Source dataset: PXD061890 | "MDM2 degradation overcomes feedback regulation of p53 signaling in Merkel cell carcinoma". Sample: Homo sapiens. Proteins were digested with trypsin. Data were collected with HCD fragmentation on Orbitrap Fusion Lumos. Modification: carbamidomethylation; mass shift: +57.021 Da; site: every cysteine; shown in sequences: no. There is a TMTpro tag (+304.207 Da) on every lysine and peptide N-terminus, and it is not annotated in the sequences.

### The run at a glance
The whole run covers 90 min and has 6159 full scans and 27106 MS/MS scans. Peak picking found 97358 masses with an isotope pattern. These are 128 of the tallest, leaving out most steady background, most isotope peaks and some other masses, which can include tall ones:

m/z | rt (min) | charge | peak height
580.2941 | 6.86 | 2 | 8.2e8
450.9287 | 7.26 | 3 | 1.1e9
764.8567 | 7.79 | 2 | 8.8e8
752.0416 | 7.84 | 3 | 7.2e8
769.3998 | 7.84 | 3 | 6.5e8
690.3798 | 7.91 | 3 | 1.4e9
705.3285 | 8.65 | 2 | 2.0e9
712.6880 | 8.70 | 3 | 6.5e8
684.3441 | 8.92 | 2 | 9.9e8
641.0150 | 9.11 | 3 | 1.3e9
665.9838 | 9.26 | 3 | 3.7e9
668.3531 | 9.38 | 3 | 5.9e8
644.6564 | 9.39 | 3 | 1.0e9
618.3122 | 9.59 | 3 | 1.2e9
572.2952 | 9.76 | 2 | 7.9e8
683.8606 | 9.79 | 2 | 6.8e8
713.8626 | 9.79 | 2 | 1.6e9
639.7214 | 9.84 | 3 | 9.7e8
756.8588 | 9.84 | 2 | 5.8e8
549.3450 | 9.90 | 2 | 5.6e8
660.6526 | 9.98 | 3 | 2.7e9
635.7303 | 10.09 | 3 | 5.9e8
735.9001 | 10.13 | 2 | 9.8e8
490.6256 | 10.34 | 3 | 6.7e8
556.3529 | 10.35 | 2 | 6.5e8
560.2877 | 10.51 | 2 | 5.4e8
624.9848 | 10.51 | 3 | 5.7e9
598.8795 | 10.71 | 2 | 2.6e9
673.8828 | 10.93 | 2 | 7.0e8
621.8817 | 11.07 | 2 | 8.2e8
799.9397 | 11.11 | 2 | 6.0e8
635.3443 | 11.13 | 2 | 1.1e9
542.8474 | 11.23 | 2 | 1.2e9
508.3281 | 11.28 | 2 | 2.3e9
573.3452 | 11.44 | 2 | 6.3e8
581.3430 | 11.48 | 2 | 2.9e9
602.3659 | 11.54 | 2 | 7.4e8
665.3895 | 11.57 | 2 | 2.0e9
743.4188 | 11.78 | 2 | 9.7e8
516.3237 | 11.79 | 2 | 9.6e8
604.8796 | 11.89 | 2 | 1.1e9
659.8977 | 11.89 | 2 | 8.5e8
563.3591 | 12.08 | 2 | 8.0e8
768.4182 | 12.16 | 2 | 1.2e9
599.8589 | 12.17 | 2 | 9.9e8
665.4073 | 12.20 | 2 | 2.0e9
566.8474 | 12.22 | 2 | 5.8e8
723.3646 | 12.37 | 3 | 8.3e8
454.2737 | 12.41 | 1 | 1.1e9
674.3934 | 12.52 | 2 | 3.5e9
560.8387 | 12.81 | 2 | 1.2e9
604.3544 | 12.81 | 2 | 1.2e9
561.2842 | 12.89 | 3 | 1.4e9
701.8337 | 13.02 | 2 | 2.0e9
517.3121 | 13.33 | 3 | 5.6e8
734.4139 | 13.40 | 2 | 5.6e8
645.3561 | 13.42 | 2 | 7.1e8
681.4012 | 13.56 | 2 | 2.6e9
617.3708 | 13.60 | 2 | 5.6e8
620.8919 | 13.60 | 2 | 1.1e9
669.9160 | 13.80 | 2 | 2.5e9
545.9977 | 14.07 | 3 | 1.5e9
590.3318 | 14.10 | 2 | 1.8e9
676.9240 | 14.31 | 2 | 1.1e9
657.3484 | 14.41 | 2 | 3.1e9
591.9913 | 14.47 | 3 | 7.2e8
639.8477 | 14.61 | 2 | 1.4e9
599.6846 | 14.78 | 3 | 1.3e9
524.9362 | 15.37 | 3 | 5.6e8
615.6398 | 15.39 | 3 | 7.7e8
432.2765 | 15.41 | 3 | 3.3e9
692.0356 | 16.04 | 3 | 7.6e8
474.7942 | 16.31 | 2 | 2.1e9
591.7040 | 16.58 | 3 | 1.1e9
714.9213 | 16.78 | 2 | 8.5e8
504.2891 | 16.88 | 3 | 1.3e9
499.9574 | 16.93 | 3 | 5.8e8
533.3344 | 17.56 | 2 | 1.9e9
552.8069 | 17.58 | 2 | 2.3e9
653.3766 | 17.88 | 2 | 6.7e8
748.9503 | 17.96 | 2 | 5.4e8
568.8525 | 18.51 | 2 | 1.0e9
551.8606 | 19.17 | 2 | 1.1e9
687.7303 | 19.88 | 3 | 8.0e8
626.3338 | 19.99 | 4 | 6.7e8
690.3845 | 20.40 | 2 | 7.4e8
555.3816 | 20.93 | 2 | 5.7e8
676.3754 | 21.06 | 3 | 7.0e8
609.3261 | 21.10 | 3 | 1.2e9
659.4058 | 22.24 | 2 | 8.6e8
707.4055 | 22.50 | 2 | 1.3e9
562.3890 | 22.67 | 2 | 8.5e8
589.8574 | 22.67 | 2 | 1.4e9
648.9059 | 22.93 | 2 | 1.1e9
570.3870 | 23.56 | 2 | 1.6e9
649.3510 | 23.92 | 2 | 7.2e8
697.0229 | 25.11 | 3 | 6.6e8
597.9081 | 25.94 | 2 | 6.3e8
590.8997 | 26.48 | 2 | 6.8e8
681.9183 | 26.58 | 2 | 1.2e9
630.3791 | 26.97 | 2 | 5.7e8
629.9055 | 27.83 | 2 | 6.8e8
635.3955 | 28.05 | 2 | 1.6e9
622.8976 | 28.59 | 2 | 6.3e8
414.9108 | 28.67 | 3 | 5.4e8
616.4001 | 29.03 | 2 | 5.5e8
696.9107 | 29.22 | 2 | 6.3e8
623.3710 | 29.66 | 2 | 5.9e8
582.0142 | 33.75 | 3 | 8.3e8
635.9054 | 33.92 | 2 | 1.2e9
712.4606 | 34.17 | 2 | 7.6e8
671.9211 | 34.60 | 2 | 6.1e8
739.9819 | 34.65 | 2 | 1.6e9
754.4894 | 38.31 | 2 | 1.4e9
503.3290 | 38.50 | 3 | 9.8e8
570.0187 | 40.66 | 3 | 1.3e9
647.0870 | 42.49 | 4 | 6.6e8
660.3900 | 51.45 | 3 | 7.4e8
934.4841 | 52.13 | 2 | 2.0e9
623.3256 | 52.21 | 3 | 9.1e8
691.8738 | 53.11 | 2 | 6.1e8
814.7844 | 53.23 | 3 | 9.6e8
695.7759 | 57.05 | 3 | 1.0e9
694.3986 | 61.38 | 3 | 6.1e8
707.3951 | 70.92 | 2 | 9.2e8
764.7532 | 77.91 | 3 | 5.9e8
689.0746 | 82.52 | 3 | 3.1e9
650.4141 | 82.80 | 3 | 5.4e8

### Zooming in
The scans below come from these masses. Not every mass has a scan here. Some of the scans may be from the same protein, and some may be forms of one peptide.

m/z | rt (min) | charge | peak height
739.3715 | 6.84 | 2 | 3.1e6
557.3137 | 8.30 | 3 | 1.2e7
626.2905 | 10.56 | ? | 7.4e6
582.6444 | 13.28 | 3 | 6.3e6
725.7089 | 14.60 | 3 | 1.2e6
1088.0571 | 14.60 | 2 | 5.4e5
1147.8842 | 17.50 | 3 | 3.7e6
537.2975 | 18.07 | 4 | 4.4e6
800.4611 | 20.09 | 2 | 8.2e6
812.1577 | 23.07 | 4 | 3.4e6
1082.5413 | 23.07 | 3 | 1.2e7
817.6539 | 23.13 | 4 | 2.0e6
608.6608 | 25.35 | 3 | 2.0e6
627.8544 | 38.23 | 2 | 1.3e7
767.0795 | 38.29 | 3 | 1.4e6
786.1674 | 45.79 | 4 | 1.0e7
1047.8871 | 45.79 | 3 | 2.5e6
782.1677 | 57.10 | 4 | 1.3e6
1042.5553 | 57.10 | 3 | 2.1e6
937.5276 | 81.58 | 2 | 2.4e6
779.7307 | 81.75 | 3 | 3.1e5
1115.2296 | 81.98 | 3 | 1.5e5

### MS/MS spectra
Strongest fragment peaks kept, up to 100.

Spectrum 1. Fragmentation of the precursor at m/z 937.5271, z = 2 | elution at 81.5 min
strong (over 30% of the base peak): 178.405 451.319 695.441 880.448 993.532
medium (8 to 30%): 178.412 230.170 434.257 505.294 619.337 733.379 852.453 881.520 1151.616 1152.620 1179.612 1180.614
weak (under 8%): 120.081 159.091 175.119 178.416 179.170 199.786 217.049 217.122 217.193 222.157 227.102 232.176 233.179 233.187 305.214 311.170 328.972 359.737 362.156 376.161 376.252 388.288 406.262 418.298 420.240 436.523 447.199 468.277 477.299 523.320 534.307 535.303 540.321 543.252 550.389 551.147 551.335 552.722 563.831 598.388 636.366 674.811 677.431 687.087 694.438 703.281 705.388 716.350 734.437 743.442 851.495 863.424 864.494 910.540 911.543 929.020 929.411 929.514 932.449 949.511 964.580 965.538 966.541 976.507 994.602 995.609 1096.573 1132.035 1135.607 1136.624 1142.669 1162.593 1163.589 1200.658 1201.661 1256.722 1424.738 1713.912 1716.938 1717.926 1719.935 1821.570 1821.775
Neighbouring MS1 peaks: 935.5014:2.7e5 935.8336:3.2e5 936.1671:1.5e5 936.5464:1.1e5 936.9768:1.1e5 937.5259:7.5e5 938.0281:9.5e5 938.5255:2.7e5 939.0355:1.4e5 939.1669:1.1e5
Proposed peptides:
1. EANNFLWPFK [0.99]
Fragment ions:
| m/z | ion |
|---|---|
| 451.319 | y1+ |
| 598.388 | y2+ |
| 695.441 | y3+ |
| 881.520 | y4+ |
| 994.602 | y5+ |
| 434.257 | b1+ |
| 505.294 | b2+ |
| 619.337 | b3+ |
| 733.379 | b4+ |
| 880.448 | b5+ |
| 993.532 | b6+ |
| 1179.612 | b7+ |
| 677.431 | y3-H2O+ |
| 864.494 | y4-NH3+ |
| 716.350 | b4-NH3+ |
| 863.424 | b5-NH3+ |
| 976.507 | b6-NH3+ |
| 1162.593 | b7-NH3+ |
| 406.262 | a1+ |
| 477.299 | a2+ |
| 705.388 | a4+ |
| 852.453 | a5+ |
| 965.538 | a6+ |
| 1151.616 | a7+ |
| 929.020 | precursor-NH3++ |
| 376.161 | int. NNF |
| 447.199 | int. ANNF |
| 120.081 | imm(F) |
| 159.091 | imm(W) |
| 305.214 | intact tag |

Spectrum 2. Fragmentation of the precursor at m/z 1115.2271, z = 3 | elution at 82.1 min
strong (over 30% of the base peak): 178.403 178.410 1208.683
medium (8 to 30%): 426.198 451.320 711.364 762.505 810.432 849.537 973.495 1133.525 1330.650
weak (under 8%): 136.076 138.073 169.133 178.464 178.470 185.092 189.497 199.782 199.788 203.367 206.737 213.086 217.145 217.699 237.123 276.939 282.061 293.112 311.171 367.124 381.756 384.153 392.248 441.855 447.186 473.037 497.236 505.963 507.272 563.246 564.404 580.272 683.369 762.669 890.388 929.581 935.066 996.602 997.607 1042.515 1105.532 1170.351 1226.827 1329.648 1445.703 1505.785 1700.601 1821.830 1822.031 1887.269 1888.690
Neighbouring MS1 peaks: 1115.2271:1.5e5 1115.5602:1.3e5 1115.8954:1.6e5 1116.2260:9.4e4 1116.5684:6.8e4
Proposed peptides:
1. SDGFVYCPVNDATYEIPDFSPTIK [0.99]
Fragment ions:
| m/z | ion |
|---|---|
| 451.320 | y1+ |
| 564.404 | y2+ |
| 762.505 | y4+ |
| 381.756 | y4++ |
| 849.537 | y5+ |
| 996.602 | y6+ |
| 1208.683 | y8+ |
| 392.248 | b1+ |
| 507.272 | b2+ |
| 711.364 | b4+ |
| 810.432 | b5+ |
| 973.495 | b6+ |
| 1133.525 | b7+ |
| 1329.648 | b9+ |
| 683.369 | a4+ |
| 1105.532 | a7+ |
| 185.092 | int. SP |
| 213.086 | int. PD |
| 293.112 | int. YE |
| 311.171 | int. PVN |
| 426.198 | int. PVND |
| 447.186 | int. PDFS |
| 497.236 | int. PVNDA |
| 136.076 | imm(Y) |
| 1330.650 | b9+ isotope |

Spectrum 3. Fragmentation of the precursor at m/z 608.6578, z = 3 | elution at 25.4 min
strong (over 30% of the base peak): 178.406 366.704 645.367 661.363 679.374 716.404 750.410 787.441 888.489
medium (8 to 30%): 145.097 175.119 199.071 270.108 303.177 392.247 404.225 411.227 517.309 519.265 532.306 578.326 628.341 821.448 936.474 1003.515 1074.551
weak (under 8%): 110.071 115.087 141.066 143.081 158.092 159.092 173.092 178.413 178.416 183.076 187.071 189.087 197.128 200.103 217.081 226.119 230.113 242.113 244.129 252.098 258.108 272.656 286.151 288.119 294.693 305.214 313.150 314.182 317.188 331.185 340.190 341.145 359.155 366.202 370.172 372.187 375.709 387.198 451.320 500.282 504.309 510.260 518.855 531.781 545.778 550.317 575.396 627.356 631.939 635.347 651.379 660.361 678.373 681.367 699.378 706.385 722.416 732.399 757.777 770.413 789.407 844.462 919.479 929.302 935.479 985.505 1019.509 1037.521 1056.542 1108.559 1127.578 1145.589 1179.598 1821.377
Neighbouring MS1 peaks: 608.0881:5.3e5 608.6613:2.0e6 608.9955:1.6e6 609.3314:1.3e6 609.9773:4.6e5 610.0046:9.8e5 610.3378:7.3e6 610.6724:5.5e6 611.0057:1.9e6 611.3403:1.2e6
Proposed peptides:
1. SWTAADTAAQITQR [0.99]
Fragment ions:
| m/z | ion |
|---|---|
| 175.119 | y1+ |
| 303.177 | y2+ |
| 404.225 | y3+ |
| 517.309 | y4+ |
| 645.367 | y5+ |
| 716.404 | y6+ |
| 787.441 | y7+ |
| 888.489 | y8+ |
| 1003.515 | y9+ |
| 1074.551 | y10+ |
| 1145.589 | y11+ |
| 392.247 | b1+ |
| 578.326 | b2+ |
| 679.374 | b3+ |
| 750.410 | b4+ |
| 821.448 | b5+ |
| 936.474 | b6+ |
| 1037.521 | b7+ |
| 1108.559 | b8+ |
| 1179.598 | b9+ |
| 158.092 | y1-NH3+ |
| 286.151 | y2-NH3+ |
| 387.198 | y3-NH3+ |
| 500.282 | y4-NH3+ |
| 627.356 | y5-H2O+ |
| 628.341 | y5-NH3+ |
| 314.182 | y5-H2O++ |
| 699.378 | y6-NH3+ |
| 770.413 | y7-NH3+ |
| 985.505 | y9-H2O+ |
| 1056.542 | y10-H2O+ |
| 1127.578 | y11-H2O+ |
| 661.363 | b3-H2O+ |
| 732.399 | b4-H2O+ |
| 1019.509 | b7-H2O+ |
| 651.379 | a3+ |
| 722.416 | a4+ |
| 115.087 | int. AA-CO |
| 143.081 | int. AA |
| 145.097 | int. TA-CO |
| 173.092 | int. TA |
| 187.071 | int. AD |
| 189.087 | int. DT-CO |
| 199.071 | int. DT-H2O |
| 200.103 | int. AQ |
| 217.081 | int. DT |
| 226.119 | int. TAA-H2O |
| 230.113 | int. TQ |
| 244.129 | int. TAA |
| 258.108 | int. AAD |
| 270.108 | int. ADT-H2O |
| 288.119 | int. ADT |
| 359.155 | int. TAAD |
| 372.187 | int. TAAQ |
| 159.092 | imm(W) |
| 305.214 | intact tag |

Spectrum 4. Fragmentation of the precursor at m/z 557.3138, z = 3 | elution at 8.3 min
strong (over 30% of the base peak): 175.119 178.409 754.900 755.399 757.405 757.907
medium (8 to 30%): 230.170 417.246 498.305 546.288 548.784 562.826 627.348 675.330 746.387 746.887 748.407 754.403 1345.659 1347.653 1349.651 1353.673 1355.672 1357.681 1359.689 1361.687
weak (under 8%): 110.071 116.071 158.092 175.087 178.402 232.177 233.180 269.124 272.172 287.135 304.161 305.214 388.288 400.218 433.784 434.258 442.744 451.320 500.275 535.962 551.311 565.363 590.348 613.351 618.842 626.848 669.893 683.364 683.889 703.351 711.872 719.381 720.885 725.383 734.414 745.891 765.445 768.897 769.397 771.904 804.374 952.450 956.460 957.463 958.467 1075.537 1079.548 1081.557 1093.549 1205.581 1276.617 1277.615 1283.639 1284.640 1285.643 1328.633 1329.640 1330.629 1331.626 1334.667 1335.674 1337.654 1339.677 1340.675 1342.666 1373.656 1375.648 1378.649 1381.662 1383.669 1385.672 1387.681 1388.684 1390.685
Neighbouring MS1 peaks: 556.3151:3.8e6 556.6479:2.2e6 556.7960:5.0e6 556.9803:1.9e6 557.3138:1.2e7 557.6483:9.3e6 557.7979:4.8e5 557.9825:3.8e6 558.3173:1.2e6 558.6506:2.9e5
Proposed peptides:
1. EKEEELER [0.65]
2. EKEELEER [0.10]
The order of two neighbouring residues is in doubt.
Fragment ions, taking the likeliest candidate:
| m/z | ion |
|---|---|
| 175.119 | y1+ |
| 304.161 | y2+ |
| 417.246 | y3+ |
| 546.288 | y4+ |
| 675.330 | y5+ |
| 804.374 | y6+ |
| 618.842 | y7++ |
| 434.258 | b1+ |
| 433.784 | b2++ |
| 498.305 | b3++ |
| 562.826 | b4++ |
| 627.348 | b5++ |
| 683.889 | b6++ |
| 748.407 | b7++ |
| 158.092 | y1-NH3+ |
| 287.135 | y2-NH3+ |
| 400.218 | y3-NH3+ |
| 551.311 | precursor-H2O+++ |
| 305.214 | intact tag |

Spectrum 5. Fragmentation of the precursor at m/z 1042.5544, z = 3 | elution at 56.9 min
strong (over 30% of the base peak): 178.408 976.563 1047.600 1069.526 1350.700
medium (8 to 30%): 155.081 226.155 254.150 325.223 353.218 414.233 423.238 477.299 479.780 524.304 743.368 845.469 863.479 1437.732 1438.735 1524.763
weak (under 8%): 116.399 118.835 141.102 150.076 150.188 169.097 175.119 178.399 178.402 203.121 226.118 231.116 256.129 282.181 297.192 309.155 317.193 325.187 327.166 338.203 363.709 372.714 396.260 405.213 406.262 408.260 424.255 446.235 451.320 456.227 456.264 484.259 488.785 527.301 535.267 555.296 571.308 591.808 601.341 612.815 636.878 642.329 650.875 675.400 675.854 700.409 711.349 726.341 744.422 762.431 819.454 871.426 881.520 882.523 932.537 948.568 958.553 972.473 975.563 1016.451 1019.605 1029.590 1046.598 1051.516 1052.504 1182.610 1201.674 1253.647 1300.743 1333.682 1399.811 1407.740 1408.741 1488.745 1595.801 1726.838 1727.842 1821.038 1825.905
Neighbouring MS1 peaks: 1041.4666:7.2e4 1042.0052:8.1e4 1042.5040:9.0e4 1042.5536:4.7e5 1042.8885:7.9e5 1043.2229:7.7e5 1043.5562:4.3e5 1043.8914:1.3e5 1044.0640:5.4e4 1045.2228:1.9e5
Proposed peptides:
1. TAPTSTIAPGVVMASSPALPTQPAEEAAR [0.99]
Fragment ions:
| m/z | ion |
|---|---|
| 175.119 | y1+ |
| 317.193 | y3+ |
| 446.235 | y4+ |
| 743.368 | y7+ |
| 871.426 | y8+ |
| 972.473 | y9+ |
| 1069.526 | y10+ |
| 535.267 | y10++ |
| 1182.610 | y11+ |
| 591.808 | y11++ |
| 1253.647 | y12+ |
| 1350.700 | y13+ |
| 675.854 | y13++ |
| 1437.732 | y14+ |
| 1524.763 | y15+ |
| 1595.801 | y16+ |
| 1726.838 | y17+ |
| 1825.905 | y18+ |
| 406.262 | b1+ |
| 477.299 | b2+ |
| 675.400 | b4+ |
| 762.431 | b5+ |
| 863.479 | b6+ |
| 976.563 | b7+ |
| 1047.600 | b8+ |
| 1201.674 | b10+ |
| 1300.743 | b11+ |
| 1399.811 | b12+ |
| 726.341 | y7-NH3+ |
| 1051.516 | y10-H2O+ |
| 1052.504 | y10-NH3+ |
| 1333.682 | y13-NH3+ |
| 744.422 | b5-H2O+ |
| 845.469 | b6-H2O+ |
| 958.553 | b7-H2O+ |
| 1029.590 | b8-H2O+ |
| 948.568 | a7+ |
| 1019.605 | a8+ |
| 141.102 | int. AP-CO |
| 155.081 | int. PG |
| 169.097 | int. AP |
| 203.121 | int. VM-CO |
| 226.118 | int. QP |
| 231.116 | int. VM |
| 254.150 | int. PGV |
| 256.129 | int. SPA |
| 282.181 | int. IAP |
| 309.155 | int. PTQ-H2O |
| 325.187 | int. APGV |
| 327.166 | int. PTQ |
| 353.218 | int. PGVV |
| 484.259 | int. PGVVM |
| 555.296 | int. PGVVMA |
| 571.308 | int. PTSTIA |
| 1438.735 | y14+ isotope |
| 1727.842 | y17+ isotope |

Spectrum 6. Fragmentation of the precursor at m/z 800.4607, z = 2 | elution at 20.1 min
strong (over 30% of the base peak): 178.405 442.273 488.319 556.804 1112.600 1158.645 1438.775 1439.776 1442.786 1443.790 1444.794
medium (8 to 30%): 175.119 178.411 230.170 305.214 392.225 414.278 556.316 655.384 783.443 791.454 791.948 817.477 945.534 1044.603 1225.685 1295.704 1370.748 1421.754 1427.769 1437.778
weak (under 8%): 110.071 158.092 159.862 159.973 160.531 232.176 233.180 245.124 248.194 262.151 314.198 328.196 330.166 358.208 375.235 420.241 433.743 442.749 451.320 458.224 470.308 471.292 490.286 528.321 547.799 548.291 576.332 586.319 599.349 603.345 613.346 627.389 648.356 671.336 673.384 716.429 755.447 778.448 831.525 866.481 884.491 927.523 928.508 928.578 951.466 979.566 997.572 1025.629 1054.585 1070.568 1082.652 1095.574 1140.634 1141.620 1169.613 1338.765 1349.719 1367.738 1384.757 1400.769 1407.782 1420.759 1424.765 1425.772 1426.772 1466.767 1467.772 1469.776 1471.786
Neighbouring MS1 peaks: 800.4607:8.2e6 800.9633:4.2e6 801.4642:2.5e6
Proposed peptides:
1. HNVQTLDIISR [0.99]
Fragment ions:
| m/z | ion |
|---|---|
| 175.119 | y1+ |
| 262.151 | y2+ |
| 375.235 | y3+ |
| 488.319 | y4+ |
| 603.345 | y5+ |
| 716.429 | y6+ |
| 817.477 | y7+ |
| 945.534 | y8+ |
| 1044.603 | y9+ |
| 1158.645 | y10+ |
| 442.273 | b1+ |
| 556.316 | b2+ |
| 655.384 | b3+ |
| 783.443 | b4+ |
| 884.491 | b5+ |
| 442.749 | b5++ |
| 997.572 | b6+ |
| 1112.600 | b7+ |
| 556.804 | b7++ |
| 1225.685 | b8+ |
| 613.346 | b8++ |
| 1338.765 | b9+ |
| 158.092 | y1-NH3+ |
| 245.124 | y2-NH3+ |
| 358.208 | y3-NH3+ |
| 470.308 | y4-H2O+ |
| 471.292 | y4-NH3+ |
| 586.319 | y5-NH3+ |
| 927.523 | y8-H2O+ |
| 928.508 | y8-NH3+ |
| 1140.634 | y10-H2O+ |
| 1141.620 | y10-NH3+ |
| 866.481 | b5-H2O+ |
| 433.743 | b5-H2O++ |
| 979.566 | b6-H2O+ |
| 490.286 | b6-H2O++ |
| 1095.574 | b7-NH3+ |
| 547.799 | b7-H2O++ |
| 548.291 | b7-NH3++ |
| 1407.782 | b10-H2O+ |
| 414.278 | a1+ |
| 528.321 | a2+ |
| 627.389 | a3+ |
| 755.447 | a4+ |
| 791.454 | precursor-H2O++ |
| 791.948 | precursor-NH3++ |
| 330.166 | int. TLD |
| 458.224 | int. QTLD |
| 110.071 | imm(H) |
| 305.214 | intact tag |

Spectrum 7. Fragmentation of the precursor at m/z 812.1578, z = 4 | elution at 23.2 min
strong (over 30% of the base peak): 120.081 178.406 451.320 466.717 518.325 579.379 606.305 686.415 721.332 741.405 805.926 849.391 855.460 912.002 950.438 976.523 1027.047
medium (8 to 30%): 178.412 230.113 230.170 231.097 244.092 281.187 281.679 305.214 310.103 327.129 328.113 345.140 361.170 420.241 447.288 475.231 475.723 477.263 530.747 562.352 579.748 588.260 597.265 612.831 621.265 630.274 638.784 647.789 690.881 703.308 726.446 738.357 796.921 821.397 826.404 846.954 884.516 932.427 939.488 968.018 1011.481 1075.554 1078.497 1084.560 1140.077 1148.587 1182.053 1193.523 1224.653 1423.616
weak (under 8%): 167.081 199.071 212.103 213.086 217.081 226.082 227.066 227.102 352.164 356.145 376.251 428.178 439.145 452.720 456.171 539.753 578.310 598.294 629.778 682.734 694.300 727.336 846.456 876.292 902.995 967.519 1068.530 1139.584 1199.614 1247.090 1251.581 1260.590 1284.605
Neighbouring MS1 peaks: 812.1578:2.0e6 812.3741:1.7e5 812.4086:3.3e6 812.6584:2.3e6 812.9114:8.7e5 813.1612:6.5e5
Proposed peptides:
1. DGEDQTQDTELVETRPAGDGTFQK [0.99]
Fragment ions:
| m/z | ion |
|---|---|
| 451.320 | y1+ |
| 579.379 | y2+ |
| 726.446 | y3+ |
| 884.516 | y5+ |
| 1224.653 | y9+ |
| 612.831 | y9++ |
| 690.881 | y10++ |
| 741.405 | y11++ |
| 805.926 | y12++ |
| 855.460 | y13++ |
| 912.002 | y14++ |
| 976.523 | y15++ |
| 1027.047 | y16++ |
| 1084.560 | y17++ |
| 1148.587 | y18++ |
| 420.241 | b1+ |
| 477.263 | b2+ |
| 606.305 | b3+ |
| 721.332 | b4+ |
| 849.391 | b5+ |
| 950.438 | b6+ |
| 1078.497 | b7+ |
| 1193.523 | b8+ |
| 1423.616 | b10+ |
| 1011.481 | b15++ |
| 1260.590 | b21++ |
| 562.352 | y2-NH3+ |
| 281.679 | y2-NH3++ |
| 796.921 | y12-H2O++ |
| 846.456 | y13-H2O++ |
| 846.954 | y13-NH3++ |
| 902.995 | y14-H2O++ |
| 967.519 | y15-H2O++ |
| 968.018 | y15-NH3++ |
| 1075.554 | y17-H2O++ |
| 1139.584 | y18-H2O++ |
| 1140.077 | y18-NH3++ |
| 932.427 | b6-H2O+ |
| 1251.581 | b21-H2O++ |
| 578.310 | a3+ |
| 821.397 | a5+ |
| 199.071 | int. DT-H2O |
| 212.103 | int. QT-H2O |
| 213.086 | int. TE-H2O |
| 217.081 | int. DT |
| 230.113 | int. QT |
| 231.097 | int. TE |
| 244.092 | int. DQ |
| 327.129 | int. DQT-H2O |
| 345.140 | int. DQT |
| 120.081 | imm(F) |
| 305.214 | intact tag |

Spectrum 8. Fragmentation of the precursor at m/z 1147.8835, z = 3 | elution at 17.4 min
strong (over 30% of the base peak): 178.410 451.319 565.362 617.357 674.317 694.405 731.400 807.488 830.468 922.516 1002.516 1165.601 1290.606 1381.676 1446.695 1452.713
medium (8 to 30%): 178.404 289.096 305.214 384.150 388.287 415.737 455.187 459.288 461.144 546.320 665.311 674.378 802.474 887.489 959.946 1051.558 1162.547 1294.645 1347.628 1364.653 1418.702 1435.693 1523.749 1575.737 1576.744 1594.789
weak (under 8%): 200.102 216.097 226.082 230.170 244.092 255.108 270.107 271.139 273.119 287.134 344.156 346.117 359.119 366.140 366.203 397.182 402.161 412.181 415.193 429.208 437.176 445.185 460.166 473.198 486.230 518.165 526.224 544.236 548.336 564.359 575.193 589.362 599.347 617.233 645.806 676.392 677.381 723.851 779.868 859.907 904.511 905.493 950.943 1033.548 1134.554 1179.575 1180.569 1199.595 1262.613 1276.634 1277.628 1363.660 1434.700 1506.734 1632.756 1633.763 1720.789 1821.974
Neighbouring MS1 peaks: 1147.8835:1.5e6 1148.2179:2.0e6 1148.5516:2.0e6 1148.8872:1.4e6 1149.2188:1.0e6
Proposed peptides: none found

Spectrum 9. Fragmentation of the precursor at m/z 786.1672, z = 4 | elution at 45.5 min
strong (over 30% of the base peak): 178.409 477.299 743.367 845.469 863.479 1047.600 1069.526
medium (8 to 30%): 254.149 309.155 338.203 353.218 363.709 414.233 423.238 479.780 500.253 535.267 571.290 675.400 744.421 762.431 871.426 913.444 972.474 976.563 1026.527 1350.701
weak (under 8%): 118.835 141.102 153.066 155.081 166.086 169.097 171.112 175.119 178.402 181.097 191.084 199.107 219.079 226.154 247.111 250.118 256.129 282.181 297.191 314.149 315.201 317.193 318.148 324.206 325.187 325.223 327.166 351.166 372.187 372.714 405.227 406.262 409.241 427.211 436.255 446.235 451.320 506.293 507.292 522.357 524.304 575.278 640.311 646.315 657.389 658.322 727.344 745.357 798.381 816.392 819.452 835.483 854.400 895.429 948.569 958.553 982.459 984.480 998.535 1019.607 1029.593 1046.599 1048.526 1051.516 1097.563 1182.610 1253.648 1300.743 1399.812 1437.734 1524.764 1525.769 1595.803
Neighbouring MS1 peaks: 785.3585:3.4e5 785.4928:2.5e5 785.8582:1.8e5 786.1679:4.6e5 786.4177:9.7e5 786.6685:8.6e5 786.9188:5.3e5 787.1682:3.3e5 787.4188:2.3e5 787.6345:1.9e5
Against scan 5, the neutral mass is about 16.00 Da heavier. Shared peaks include that scan's y10+, y10++, y11+, y12+, y13+, y14+, y15+ and y16+.
Proposed peptides:
1. TAPTSTIAPGVVM[Oxidation]ASSPALPTQPAEEAAR [0.99]
Fragment ions:
| m/z | ion |
|---|---|
| 175.119 | y1+ |
| 317.193 | y3+ |
| 446.235 | y4+ |
| 575.278 | y5+ |
| 646.315 | y6+ |
| 743.367 | y7+ |
| 372.187 | y7++ |
| 871.426 | y8+ |
| 972.474 | y9+ |
| 1069.526 | y10+ |
| 535.267 | y10++ |
| 1182.610 | y11+ |
| 1253.648 | y12+ |
| 1350.701 | y13+ |
| 1437.734 | y14+ |
| 1524.764 | y15+ |
| 1595.803 | y16+ |
| 406.262 | b1+ |
| 477.299 | b2+ |
| 675.400 | b4+ |
| 762.431 | b5+ |
| 863.479 | b6+ |
| 976.563 | b7+ |
| 1047.600 | b8+ |
| 1300.743 | b11+ |
| 1399.812 | b12+ |
| 854.400 | y8-NH3+ |
| 427.211 | y8-H2O++ |
| 1051.516 | y10-H2O+ |
| 657.389 | b4-H2O+ |
| 744.421 | b5-H2O+ |
| 845.469 | b6-H2O+ |
| 958.553 | b7-H2O+ |
| 1029.593 | b8-H2O+ |
| 835.483 | a6+ |
| 948.569 | a7+ |
| 1019.607 | a8+ |
| 141.102 | int. AP-CO |
| 155.081 | int. PG |
| 169.097 | int. AP |
| 171.112 | int. PT-CO |
| 181.097 | int. PT-H2O |
| 191.084 | int. M[Oxidation]A-CO |
| 199.107 | int. PT |
| 219.079 | int. M[Oxidation]A |
| 247.111 | int. VM[Oxidation] |
| 254.149 | int. PGV |
| 256.129 | int. SPA |
| 282.181 | int. IAP |
| 309.155 | int. PTQ-H2O |
| 318.148 | int. VM[Oxidation]A |
| 325.187 | int. APGV |
| 327.166 | int. PTQ |
| 353.218 | int. PGVV |
| 500.253 | int. PGVVM[Oxidation] |
| 571.290 | int. PGVVM[Oxidation]A |
| 1525.769 | y15+ isotope |

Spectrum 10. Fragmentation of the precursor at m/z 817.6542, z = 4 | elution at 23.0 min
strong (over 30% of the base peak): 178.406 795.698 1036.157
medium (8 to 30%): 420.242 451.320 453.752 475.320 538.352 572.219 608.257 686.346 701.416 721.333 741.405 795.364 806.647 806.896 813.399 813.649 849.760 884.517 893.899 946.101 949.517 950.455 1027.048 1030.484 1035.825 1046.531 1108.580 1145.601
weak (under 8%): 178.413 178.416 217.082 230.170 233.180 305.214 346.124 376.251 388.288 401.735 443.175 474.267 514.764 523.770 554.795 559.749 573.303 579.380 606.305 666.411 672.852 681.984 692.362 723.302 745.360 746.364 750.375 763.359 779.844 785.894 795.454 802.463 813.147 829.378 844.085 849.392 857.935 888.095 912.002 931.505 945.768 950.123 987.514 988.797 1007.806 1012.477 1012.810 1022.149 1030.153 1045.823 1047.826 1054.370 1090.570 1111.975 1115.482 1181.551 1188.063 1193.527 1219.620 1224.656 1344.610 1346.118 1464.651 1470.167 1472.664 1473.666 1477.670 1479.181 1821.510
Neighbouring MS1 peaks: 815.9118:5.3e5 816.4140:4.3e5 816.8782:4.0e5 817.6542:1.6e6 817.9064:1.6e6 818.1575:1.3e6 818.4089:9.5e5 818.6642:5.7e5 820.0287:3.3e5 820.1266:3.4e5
Proposed peptides: no reliable match

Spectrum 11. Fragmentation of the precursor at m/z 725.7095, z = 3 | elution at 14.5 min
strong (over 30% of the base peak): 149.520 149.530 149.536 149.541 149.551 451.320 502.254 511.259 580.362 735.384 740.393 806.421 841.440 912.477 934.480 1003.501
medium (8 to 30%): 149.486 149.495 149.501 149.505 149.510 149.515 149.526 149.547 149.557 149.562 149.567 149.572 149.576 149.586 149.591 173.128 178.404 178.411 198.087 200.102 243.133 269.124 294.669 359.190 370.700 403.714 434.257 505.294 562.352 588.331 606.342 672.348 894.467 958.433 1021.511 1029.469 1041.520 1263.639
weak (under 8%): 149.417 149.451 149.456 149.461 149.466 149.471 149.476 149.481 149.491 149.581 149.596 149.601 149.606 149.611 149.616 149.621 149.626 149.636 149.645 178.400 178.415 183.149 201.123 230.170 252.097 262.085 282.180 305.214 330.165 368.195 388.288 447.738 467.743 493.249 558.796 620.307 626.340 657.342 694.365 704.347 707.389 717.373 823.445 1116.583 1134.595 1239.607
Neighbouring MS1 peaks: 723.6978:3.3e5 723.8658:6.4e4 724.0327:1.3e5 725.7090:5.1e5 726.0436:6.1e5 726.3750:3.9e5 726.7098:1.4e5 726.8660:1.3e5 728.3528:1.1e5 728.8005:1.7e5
Proposed peptides:
1. EATEAQSLEATCEK [0.99]
Fragment ions:
| m/z | ion |
|---|---|
| 451.320 | y1+ |
| 580.362 | y2+ |
| 740.393 | y3+ |
| 370.700 | y3++ |
| 841.440 | y4+ |
| 912.477 | y5+ |
| 1041.520 | y6+ |
| 434.257 | b1+ |
| 505.294 | b2+ |
| 606.342 | b3+ |
| 735.384 | b4+ |
| 806.421 | b5+ |
| 934.480 | b6+ |
| 1021.511 | b7+ |
| 1134.595 | b8+ |
| 1263.639 | b9+ |
| 562.352 | y2-H2O+ |
| 894.467 | y5-H2O+ |
| 447.738 | y5-H2O++ |
| 588.331 | b3-H2O+ |
| 717.373 | b4-H2O+ |
| 1003.501 | b7-H2O+ |
| 1116.583 | b8-H2O+ |
| 707.389 | a4+ |
| 173.128 | int. SL-CO |
| 200.102 | int. AQ |
| 201.123 | int. SL |
| 243.133 | int. LE |
| 262.085 | int. TC |
| 330.165 | int. SLE |
| 305.214 | intact tag |

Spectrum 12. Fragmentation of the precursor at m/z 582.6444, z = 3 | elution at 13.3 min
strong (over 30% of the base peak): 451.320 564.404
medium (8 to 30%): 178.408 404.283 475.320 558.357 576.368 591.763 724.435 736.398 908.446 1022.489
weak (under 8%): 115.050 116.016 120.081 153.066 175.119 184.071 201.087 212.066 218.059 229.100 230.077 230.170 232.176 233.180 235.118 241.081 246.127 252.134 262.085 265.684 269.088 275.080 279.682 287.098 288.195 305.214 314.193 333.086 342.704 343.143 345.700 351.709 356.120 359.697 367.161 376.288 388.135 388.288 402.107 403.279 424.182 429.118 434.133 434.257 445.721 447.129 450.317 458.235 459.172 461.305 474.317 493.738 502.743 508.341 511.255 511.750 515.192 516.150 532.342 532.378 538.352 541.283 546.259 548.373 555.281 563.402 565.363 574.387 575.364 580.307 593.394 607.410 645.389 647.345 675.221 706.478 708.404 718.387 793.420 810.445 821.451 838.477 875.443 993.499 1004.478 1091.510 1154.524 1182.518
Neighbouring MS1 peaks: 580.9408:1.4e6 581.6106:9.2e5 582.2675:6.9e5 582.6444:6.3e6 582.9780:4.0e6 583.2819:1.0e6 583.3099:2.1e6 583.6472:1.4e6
Proposed peptides:
1. VATCGDNCIK [0.99]
Fragment ions:
| m/z | ion |
|---|---|
| 451.320 | y1+ |
| 564.404 | y2+ |
| 724.435 | y3+ |
| 838.477 | y4+ |
| 404.283 | b1+ |
| 475.320 | b2+ |
| 576.368 | b3+ |
| 736.398 | b4+ |
| 793.420 | b5+ |
| 908.446 | b6+ |
| 1022.489 | b7+ |
| 1182.518 | b8+ |
| 821.451 | y4-NH3+ |
| 993.499 | y6-NH3+ |
| 558.357 | b3-H2O+ |
| 718.387 | b4-H2O+ |
| 1004.478 | b7-H2O+ |
| 376.288 | a1+ |
| 548.373 | a3+ |
| 708.404 | a4+ |
| 1154.524 | a8+ |
| 218.059 | int. CG |
| 230.077 | int. DN |
| 262.085 | int. TC |
| 275.080 | int. NC |
| 287.098 | int. GDN |
| 333.086 | int. CGD |
| 434.133 | int. TCGD |
| 447.129 | int. CGDN |
| 305.214 | intact tag |

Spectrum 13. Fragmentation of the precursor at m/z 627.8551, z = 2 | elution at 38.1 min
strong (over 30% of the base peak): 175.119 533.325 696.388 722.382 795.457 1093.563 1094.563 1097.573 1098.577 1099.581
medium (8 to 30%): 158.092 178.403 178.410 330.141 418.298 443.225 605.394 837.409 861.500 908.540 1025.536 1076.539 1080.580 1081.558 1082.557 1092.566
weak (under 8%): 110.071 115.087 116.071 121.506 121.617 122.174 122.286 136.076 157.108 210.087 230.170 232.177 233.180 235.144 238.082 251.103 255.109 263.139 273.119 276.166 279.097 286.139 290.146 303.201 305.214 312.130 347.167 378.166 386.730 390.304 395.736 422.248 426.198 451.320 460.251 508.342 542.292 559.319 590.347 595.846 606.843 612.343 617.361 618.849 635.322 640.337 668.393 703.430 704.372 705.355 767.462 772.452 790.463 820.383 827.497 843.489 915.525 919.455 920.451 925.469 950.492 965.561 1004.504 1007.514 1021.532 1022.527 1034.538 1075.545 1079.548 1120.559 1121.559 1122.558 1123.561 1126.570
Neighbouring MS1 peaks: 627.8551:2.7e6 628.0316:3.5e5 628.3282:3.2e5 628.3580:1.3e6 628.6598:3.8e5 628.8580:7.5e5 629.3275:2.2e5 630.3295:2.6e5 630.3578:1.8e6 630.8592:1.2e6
Proposed peptides:
1. LDYVLGDR [0.99]
Fragment ions:
| m/z | ion |
|---|---|
| 175.119 | y1+ |
| 290.146 | y2+ |
| 347.167 | y3+ |
| 460.251 | y4+ |
| 559.319 | y5+ |
| 722.382 | y6+ |
| 837.409 | y7+ |
| 418.298 | b1+ |
| 533.325 | b2+ |
| 696.388 | b3+ |
| 795.457 | b4+ |
| 908.540 | b5+ |
| 965.561 | b6+ |
| 1080.580 | b7+ |
| 157.108 | y1-H2O+ |
| 158.092 | y1-NH3+ |
| 273.119 | y2-NH3+ |
| 330.141 | y3-NH3+ |
| 443.225 | y4-NH3+ |
| 542.292 | y5-NH3+ |
| 704.372 | y6-H2O+ |
| 705.355 | y6-NH3+ |
| 820.383 | y7-NH3+ |
| 390.304 | a1+ |
| 668.393 | a3+ |
| 767.462 | a4+ |
| 618.849 | precursor-H2O++ |
| 286.139 | int. LGD |
| 378.166 | int. DYV |
| 136.076 | imm(Y) |
| 305.214 | intact tag |

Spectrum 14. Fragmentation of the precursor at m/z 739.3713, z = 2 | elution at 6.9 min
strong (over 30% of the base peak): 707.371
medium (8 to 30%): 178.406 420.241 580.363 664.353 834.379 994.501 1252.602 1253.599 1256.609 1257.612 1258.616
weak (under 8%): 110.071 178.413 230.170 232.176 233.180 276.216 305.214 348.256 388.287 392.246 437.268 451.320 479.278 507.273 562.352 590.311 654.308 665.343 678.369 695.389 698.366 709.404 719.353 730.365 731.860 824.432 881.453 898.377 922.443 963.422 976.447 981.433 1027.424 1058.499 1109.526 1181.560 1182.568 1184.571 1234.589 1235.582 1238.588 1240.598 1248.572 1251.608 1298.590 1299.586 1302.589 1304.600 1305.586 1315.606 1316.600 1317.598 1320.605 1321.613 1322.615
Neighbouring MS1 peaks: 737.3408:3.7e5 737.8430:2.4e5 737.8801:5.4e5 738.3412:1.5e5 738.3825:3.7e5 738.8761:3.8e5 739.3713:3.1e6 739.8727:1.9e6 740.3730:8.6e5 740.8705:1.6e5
Proposed peptides:
1. DSM[Oxidation]EDEK [0.99]
Fragment ions:
| m/z | ion |
|---|---|
| 451.320 | y1+ |
| 580.363 | y2+ |
| 695.389 | y3+ |
| 824.432 | y4+ |
| 1058.499 | y6+ |
| 420.241 | b1+ |
| 507.273 | b2+ |
| 654.308 | b3+ |
| 898.377 | b5+ |
| 1027.424 | b6+ |
| 562.352 | y2-H2O+ |
| 994.501 | y6-CH4SO+ |
| 590.311 | b3-CH4SO+ |
| 719.353 | b4-CH4SO+ |
| 834.379 | b5-CH4SO+ |
| 963.422 | b6-CH4SO+ |
| 392.246 | a1+ |
| 479.278 | a2+ |
| 707.371 | precursor-CH4SO++ |
| 730.365 | precursor-H2O++ |
| 305.214 | intact tag |

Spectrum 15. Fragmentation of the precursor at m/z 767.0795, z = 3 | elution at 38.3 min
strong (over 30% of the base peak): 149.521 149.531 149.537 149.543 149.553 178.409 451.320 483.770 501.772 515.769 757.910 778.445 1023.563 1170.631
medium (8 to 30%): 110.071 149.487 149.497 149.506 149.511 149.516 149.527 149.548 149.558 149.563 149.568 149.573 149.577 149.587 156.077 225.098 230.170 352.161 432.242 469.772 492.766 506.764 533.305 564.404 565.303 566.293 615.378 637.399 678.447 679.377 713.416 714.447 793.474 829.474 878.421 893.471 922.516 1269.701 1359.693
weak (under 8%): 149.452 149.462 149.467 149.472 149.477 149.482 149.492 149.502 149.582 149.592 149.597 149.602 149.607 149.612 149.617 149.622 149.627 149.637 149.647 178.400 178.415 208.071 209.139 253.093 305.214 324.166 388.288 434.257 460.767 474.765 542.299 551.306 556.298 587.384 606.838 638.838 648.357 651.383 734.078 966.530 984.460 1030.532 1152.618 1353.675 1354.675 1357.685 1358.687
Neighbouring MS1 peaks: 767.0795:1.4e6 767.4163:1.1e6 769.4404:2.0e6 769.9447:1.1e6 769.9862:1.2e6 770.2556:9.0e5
Proposed peptides:
1. GM[Oxidation]GLVN[Deamidated]HVFTEDNLK [0.99]
Fragment ions:
| m/z | ion |
|---|---|
| 451.320 | y1+ |
| 564.404 | y2+ |
| 678.447 | y3+ |
| 793.474 | y4+ |
| 922.516 | y5+ |
| 1023.563 | y6+ |
| 1170.631 | y7+ |
| 1269.701 | y8+ |
| 566.293 | b3+ |
| 679.377 | b4+ |
| 778.445 | b5+ |
| 893.471 | b6+ |
| 1030.532 | b7+ |
| 515.769 | b7++ |
| 565.303 | b8++ |
| 638.838 | b9++ |
| 1152.618 | y7-H2O+ |
| 615.378 | b4-CH4SO+ |
| 714.447 | b5-CH4SO+ |
| 829.474 | b6-CH4SO+ |
| 966.530 | b7-CH4SO+ |
| 506.764 | b7-H2O++ |
| 556.298 | b8-H2O++ |
| 1359.693 | b10-H2O+ |
| 651.383 | a4+ |
| 352.161 | int. VN[Deamidated]H |
| 110.071 | imm(H) |
| 305.214 | intact tag |

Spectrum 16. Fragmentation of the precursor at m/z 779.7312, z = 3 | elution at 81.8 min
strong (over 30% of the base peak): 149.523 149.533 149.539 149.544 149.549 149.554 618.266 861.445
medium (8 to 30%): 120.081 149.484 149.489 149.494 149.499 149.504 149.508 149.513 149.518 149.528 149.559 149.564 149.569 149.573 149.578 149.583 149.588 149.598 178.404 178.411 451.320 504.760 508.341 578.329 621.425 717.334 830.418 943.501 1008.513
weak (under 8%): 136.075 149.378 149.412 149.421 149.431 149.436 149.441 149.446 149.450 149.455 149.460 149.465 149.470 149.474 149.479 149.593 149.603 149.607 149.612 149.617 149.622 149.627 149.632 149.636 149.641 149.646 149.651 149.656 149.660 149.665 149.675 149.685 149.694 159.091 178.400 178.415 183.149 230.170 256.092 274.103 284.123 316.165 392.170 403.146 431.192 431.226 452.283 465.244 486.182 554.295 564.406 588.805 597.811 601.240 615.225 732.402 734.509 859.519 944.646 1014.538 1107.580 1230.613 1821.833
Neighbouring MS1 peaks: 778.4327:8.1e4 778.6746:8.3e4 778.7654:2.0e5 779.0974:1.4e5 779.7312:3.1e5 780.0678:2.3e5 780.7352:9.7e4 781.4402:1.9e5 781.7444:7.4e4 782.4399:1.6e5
Proposed peptides:
1. CLPGEFVSEALLVPEGCR [0.90]
Fragment ions:
| m/z | ion |
|---|---|
| 392.170 | y3+ |
| 618.266 | y5+ |
| 717.334 | y6+ |
| 830.418 | y7+ |
| 943.501 | y8+ |
| 1014.538 | y9+ |
| 1230.613 | y11+ |
| 465.244 | b1+ |
| 578.329 | b2+ |
| 732.402 | b4+ |
| 861.445 | b5+ |
| 1008.513 | b6+ |
| 1107.580 | b7+ |
| 601.240 | y5-NH3+ |
| 120.081 | imm(F) |

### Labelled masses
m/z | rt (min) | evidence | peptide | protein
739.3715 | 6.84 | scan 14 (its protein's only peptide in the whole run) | DSM[Oxidation]EDEK | DDHD1 (rests on one peptide)
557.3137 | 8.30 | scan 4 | EKEEELER (uncertain) | -
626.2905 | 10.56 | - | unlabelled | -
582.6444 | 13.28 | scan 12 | VATCGDNCIK | WDR19
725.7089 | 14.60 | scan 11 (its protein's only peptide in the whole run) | EATEAQSLEATCEK | MIA2 (or a close relative) (rests on one peptide)
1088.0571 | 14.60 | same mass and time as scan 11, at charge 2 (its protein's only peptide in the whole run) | EATEAQSLEATCEK | MIA2 (or a close relative) (rests on one peptide)
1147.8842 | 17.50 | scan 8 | unlabelled | -
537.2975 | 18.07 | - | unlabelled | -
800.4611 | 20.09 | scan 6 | HNVQTLDIISR | PPAT
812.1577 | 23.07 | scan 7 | DGEDQTQDTELVETRPAGDGTFQK | HLA-C (or a close relative)
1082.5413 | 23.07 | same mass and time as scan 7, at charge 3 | DGEDQTQDTELVETRPAGDGTFQK | HLA-C (or a close relative)
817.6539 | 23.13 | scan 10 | unlabelled | -
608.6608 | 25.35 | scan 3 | SWTAADTAAQITQR | HLA-C (or a close relative)
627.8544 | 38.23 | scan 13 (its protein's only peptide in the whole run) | LDYVLGDR | APEX2 (rests on one peptide)
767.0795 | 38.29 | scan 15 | GM[Oxidation]GLVN[Deamidated]HVFTEDNLK | PPAT
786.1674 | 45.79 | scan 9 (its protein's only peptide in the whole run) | TAPTSTIAPGVVM[Oxidation]ASSPALPTQPAEEAAR | CREB1 (rests on one peptide)
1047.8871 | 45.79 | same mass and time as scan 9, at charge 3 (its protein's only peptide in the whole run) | TAPTSTIAPGVVM[Oxidation]ASSPALPTQPAEEAAR | CREB1 (rests on one peptide)
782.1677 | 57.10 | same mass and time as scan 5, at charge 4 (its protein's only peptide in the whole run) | TAPTSTIAPGVVMASSPALPTQPAEEAAR | CREB1 (rests on one peptide)
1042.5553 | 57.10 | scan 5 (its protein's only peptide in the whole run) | TAPTSTIAPGVVMASSPALPTQPAEEAAR | CREB1 (rests on one peptide)
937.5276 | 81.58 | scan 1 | EANNFLWPFK | RPL7
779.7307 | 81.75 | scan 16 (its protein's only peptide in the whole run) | CLPGEFVSEALLVPEGCR | APLP1 (rests on one peptide)
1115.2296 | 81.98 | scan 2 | SDGFVYCPVNDATYEIPDFSPTIK | WDR19

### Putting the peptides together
- Scans 2 and 12: 2 peptides of WD repeat-containing protein 19 (WDR19, Q8NEZ3). These scans cover residues 290-299 and 536-559 of its 1342 residues.
- Scans 3 and 7: 2 peptides of HLA class I histocompatibility antigen, C alpha chain (HLA-C, P10321). These scans cover residues 156-169 and 244-267 of its 366 residues. Each could also come from a close relative.
- Scans 6 and 15: 2 peptides of Amidophosphoribosyltransferase (PPAT, Q06203). These scans cover residues 66-80 and 261-271 of its 517 residues.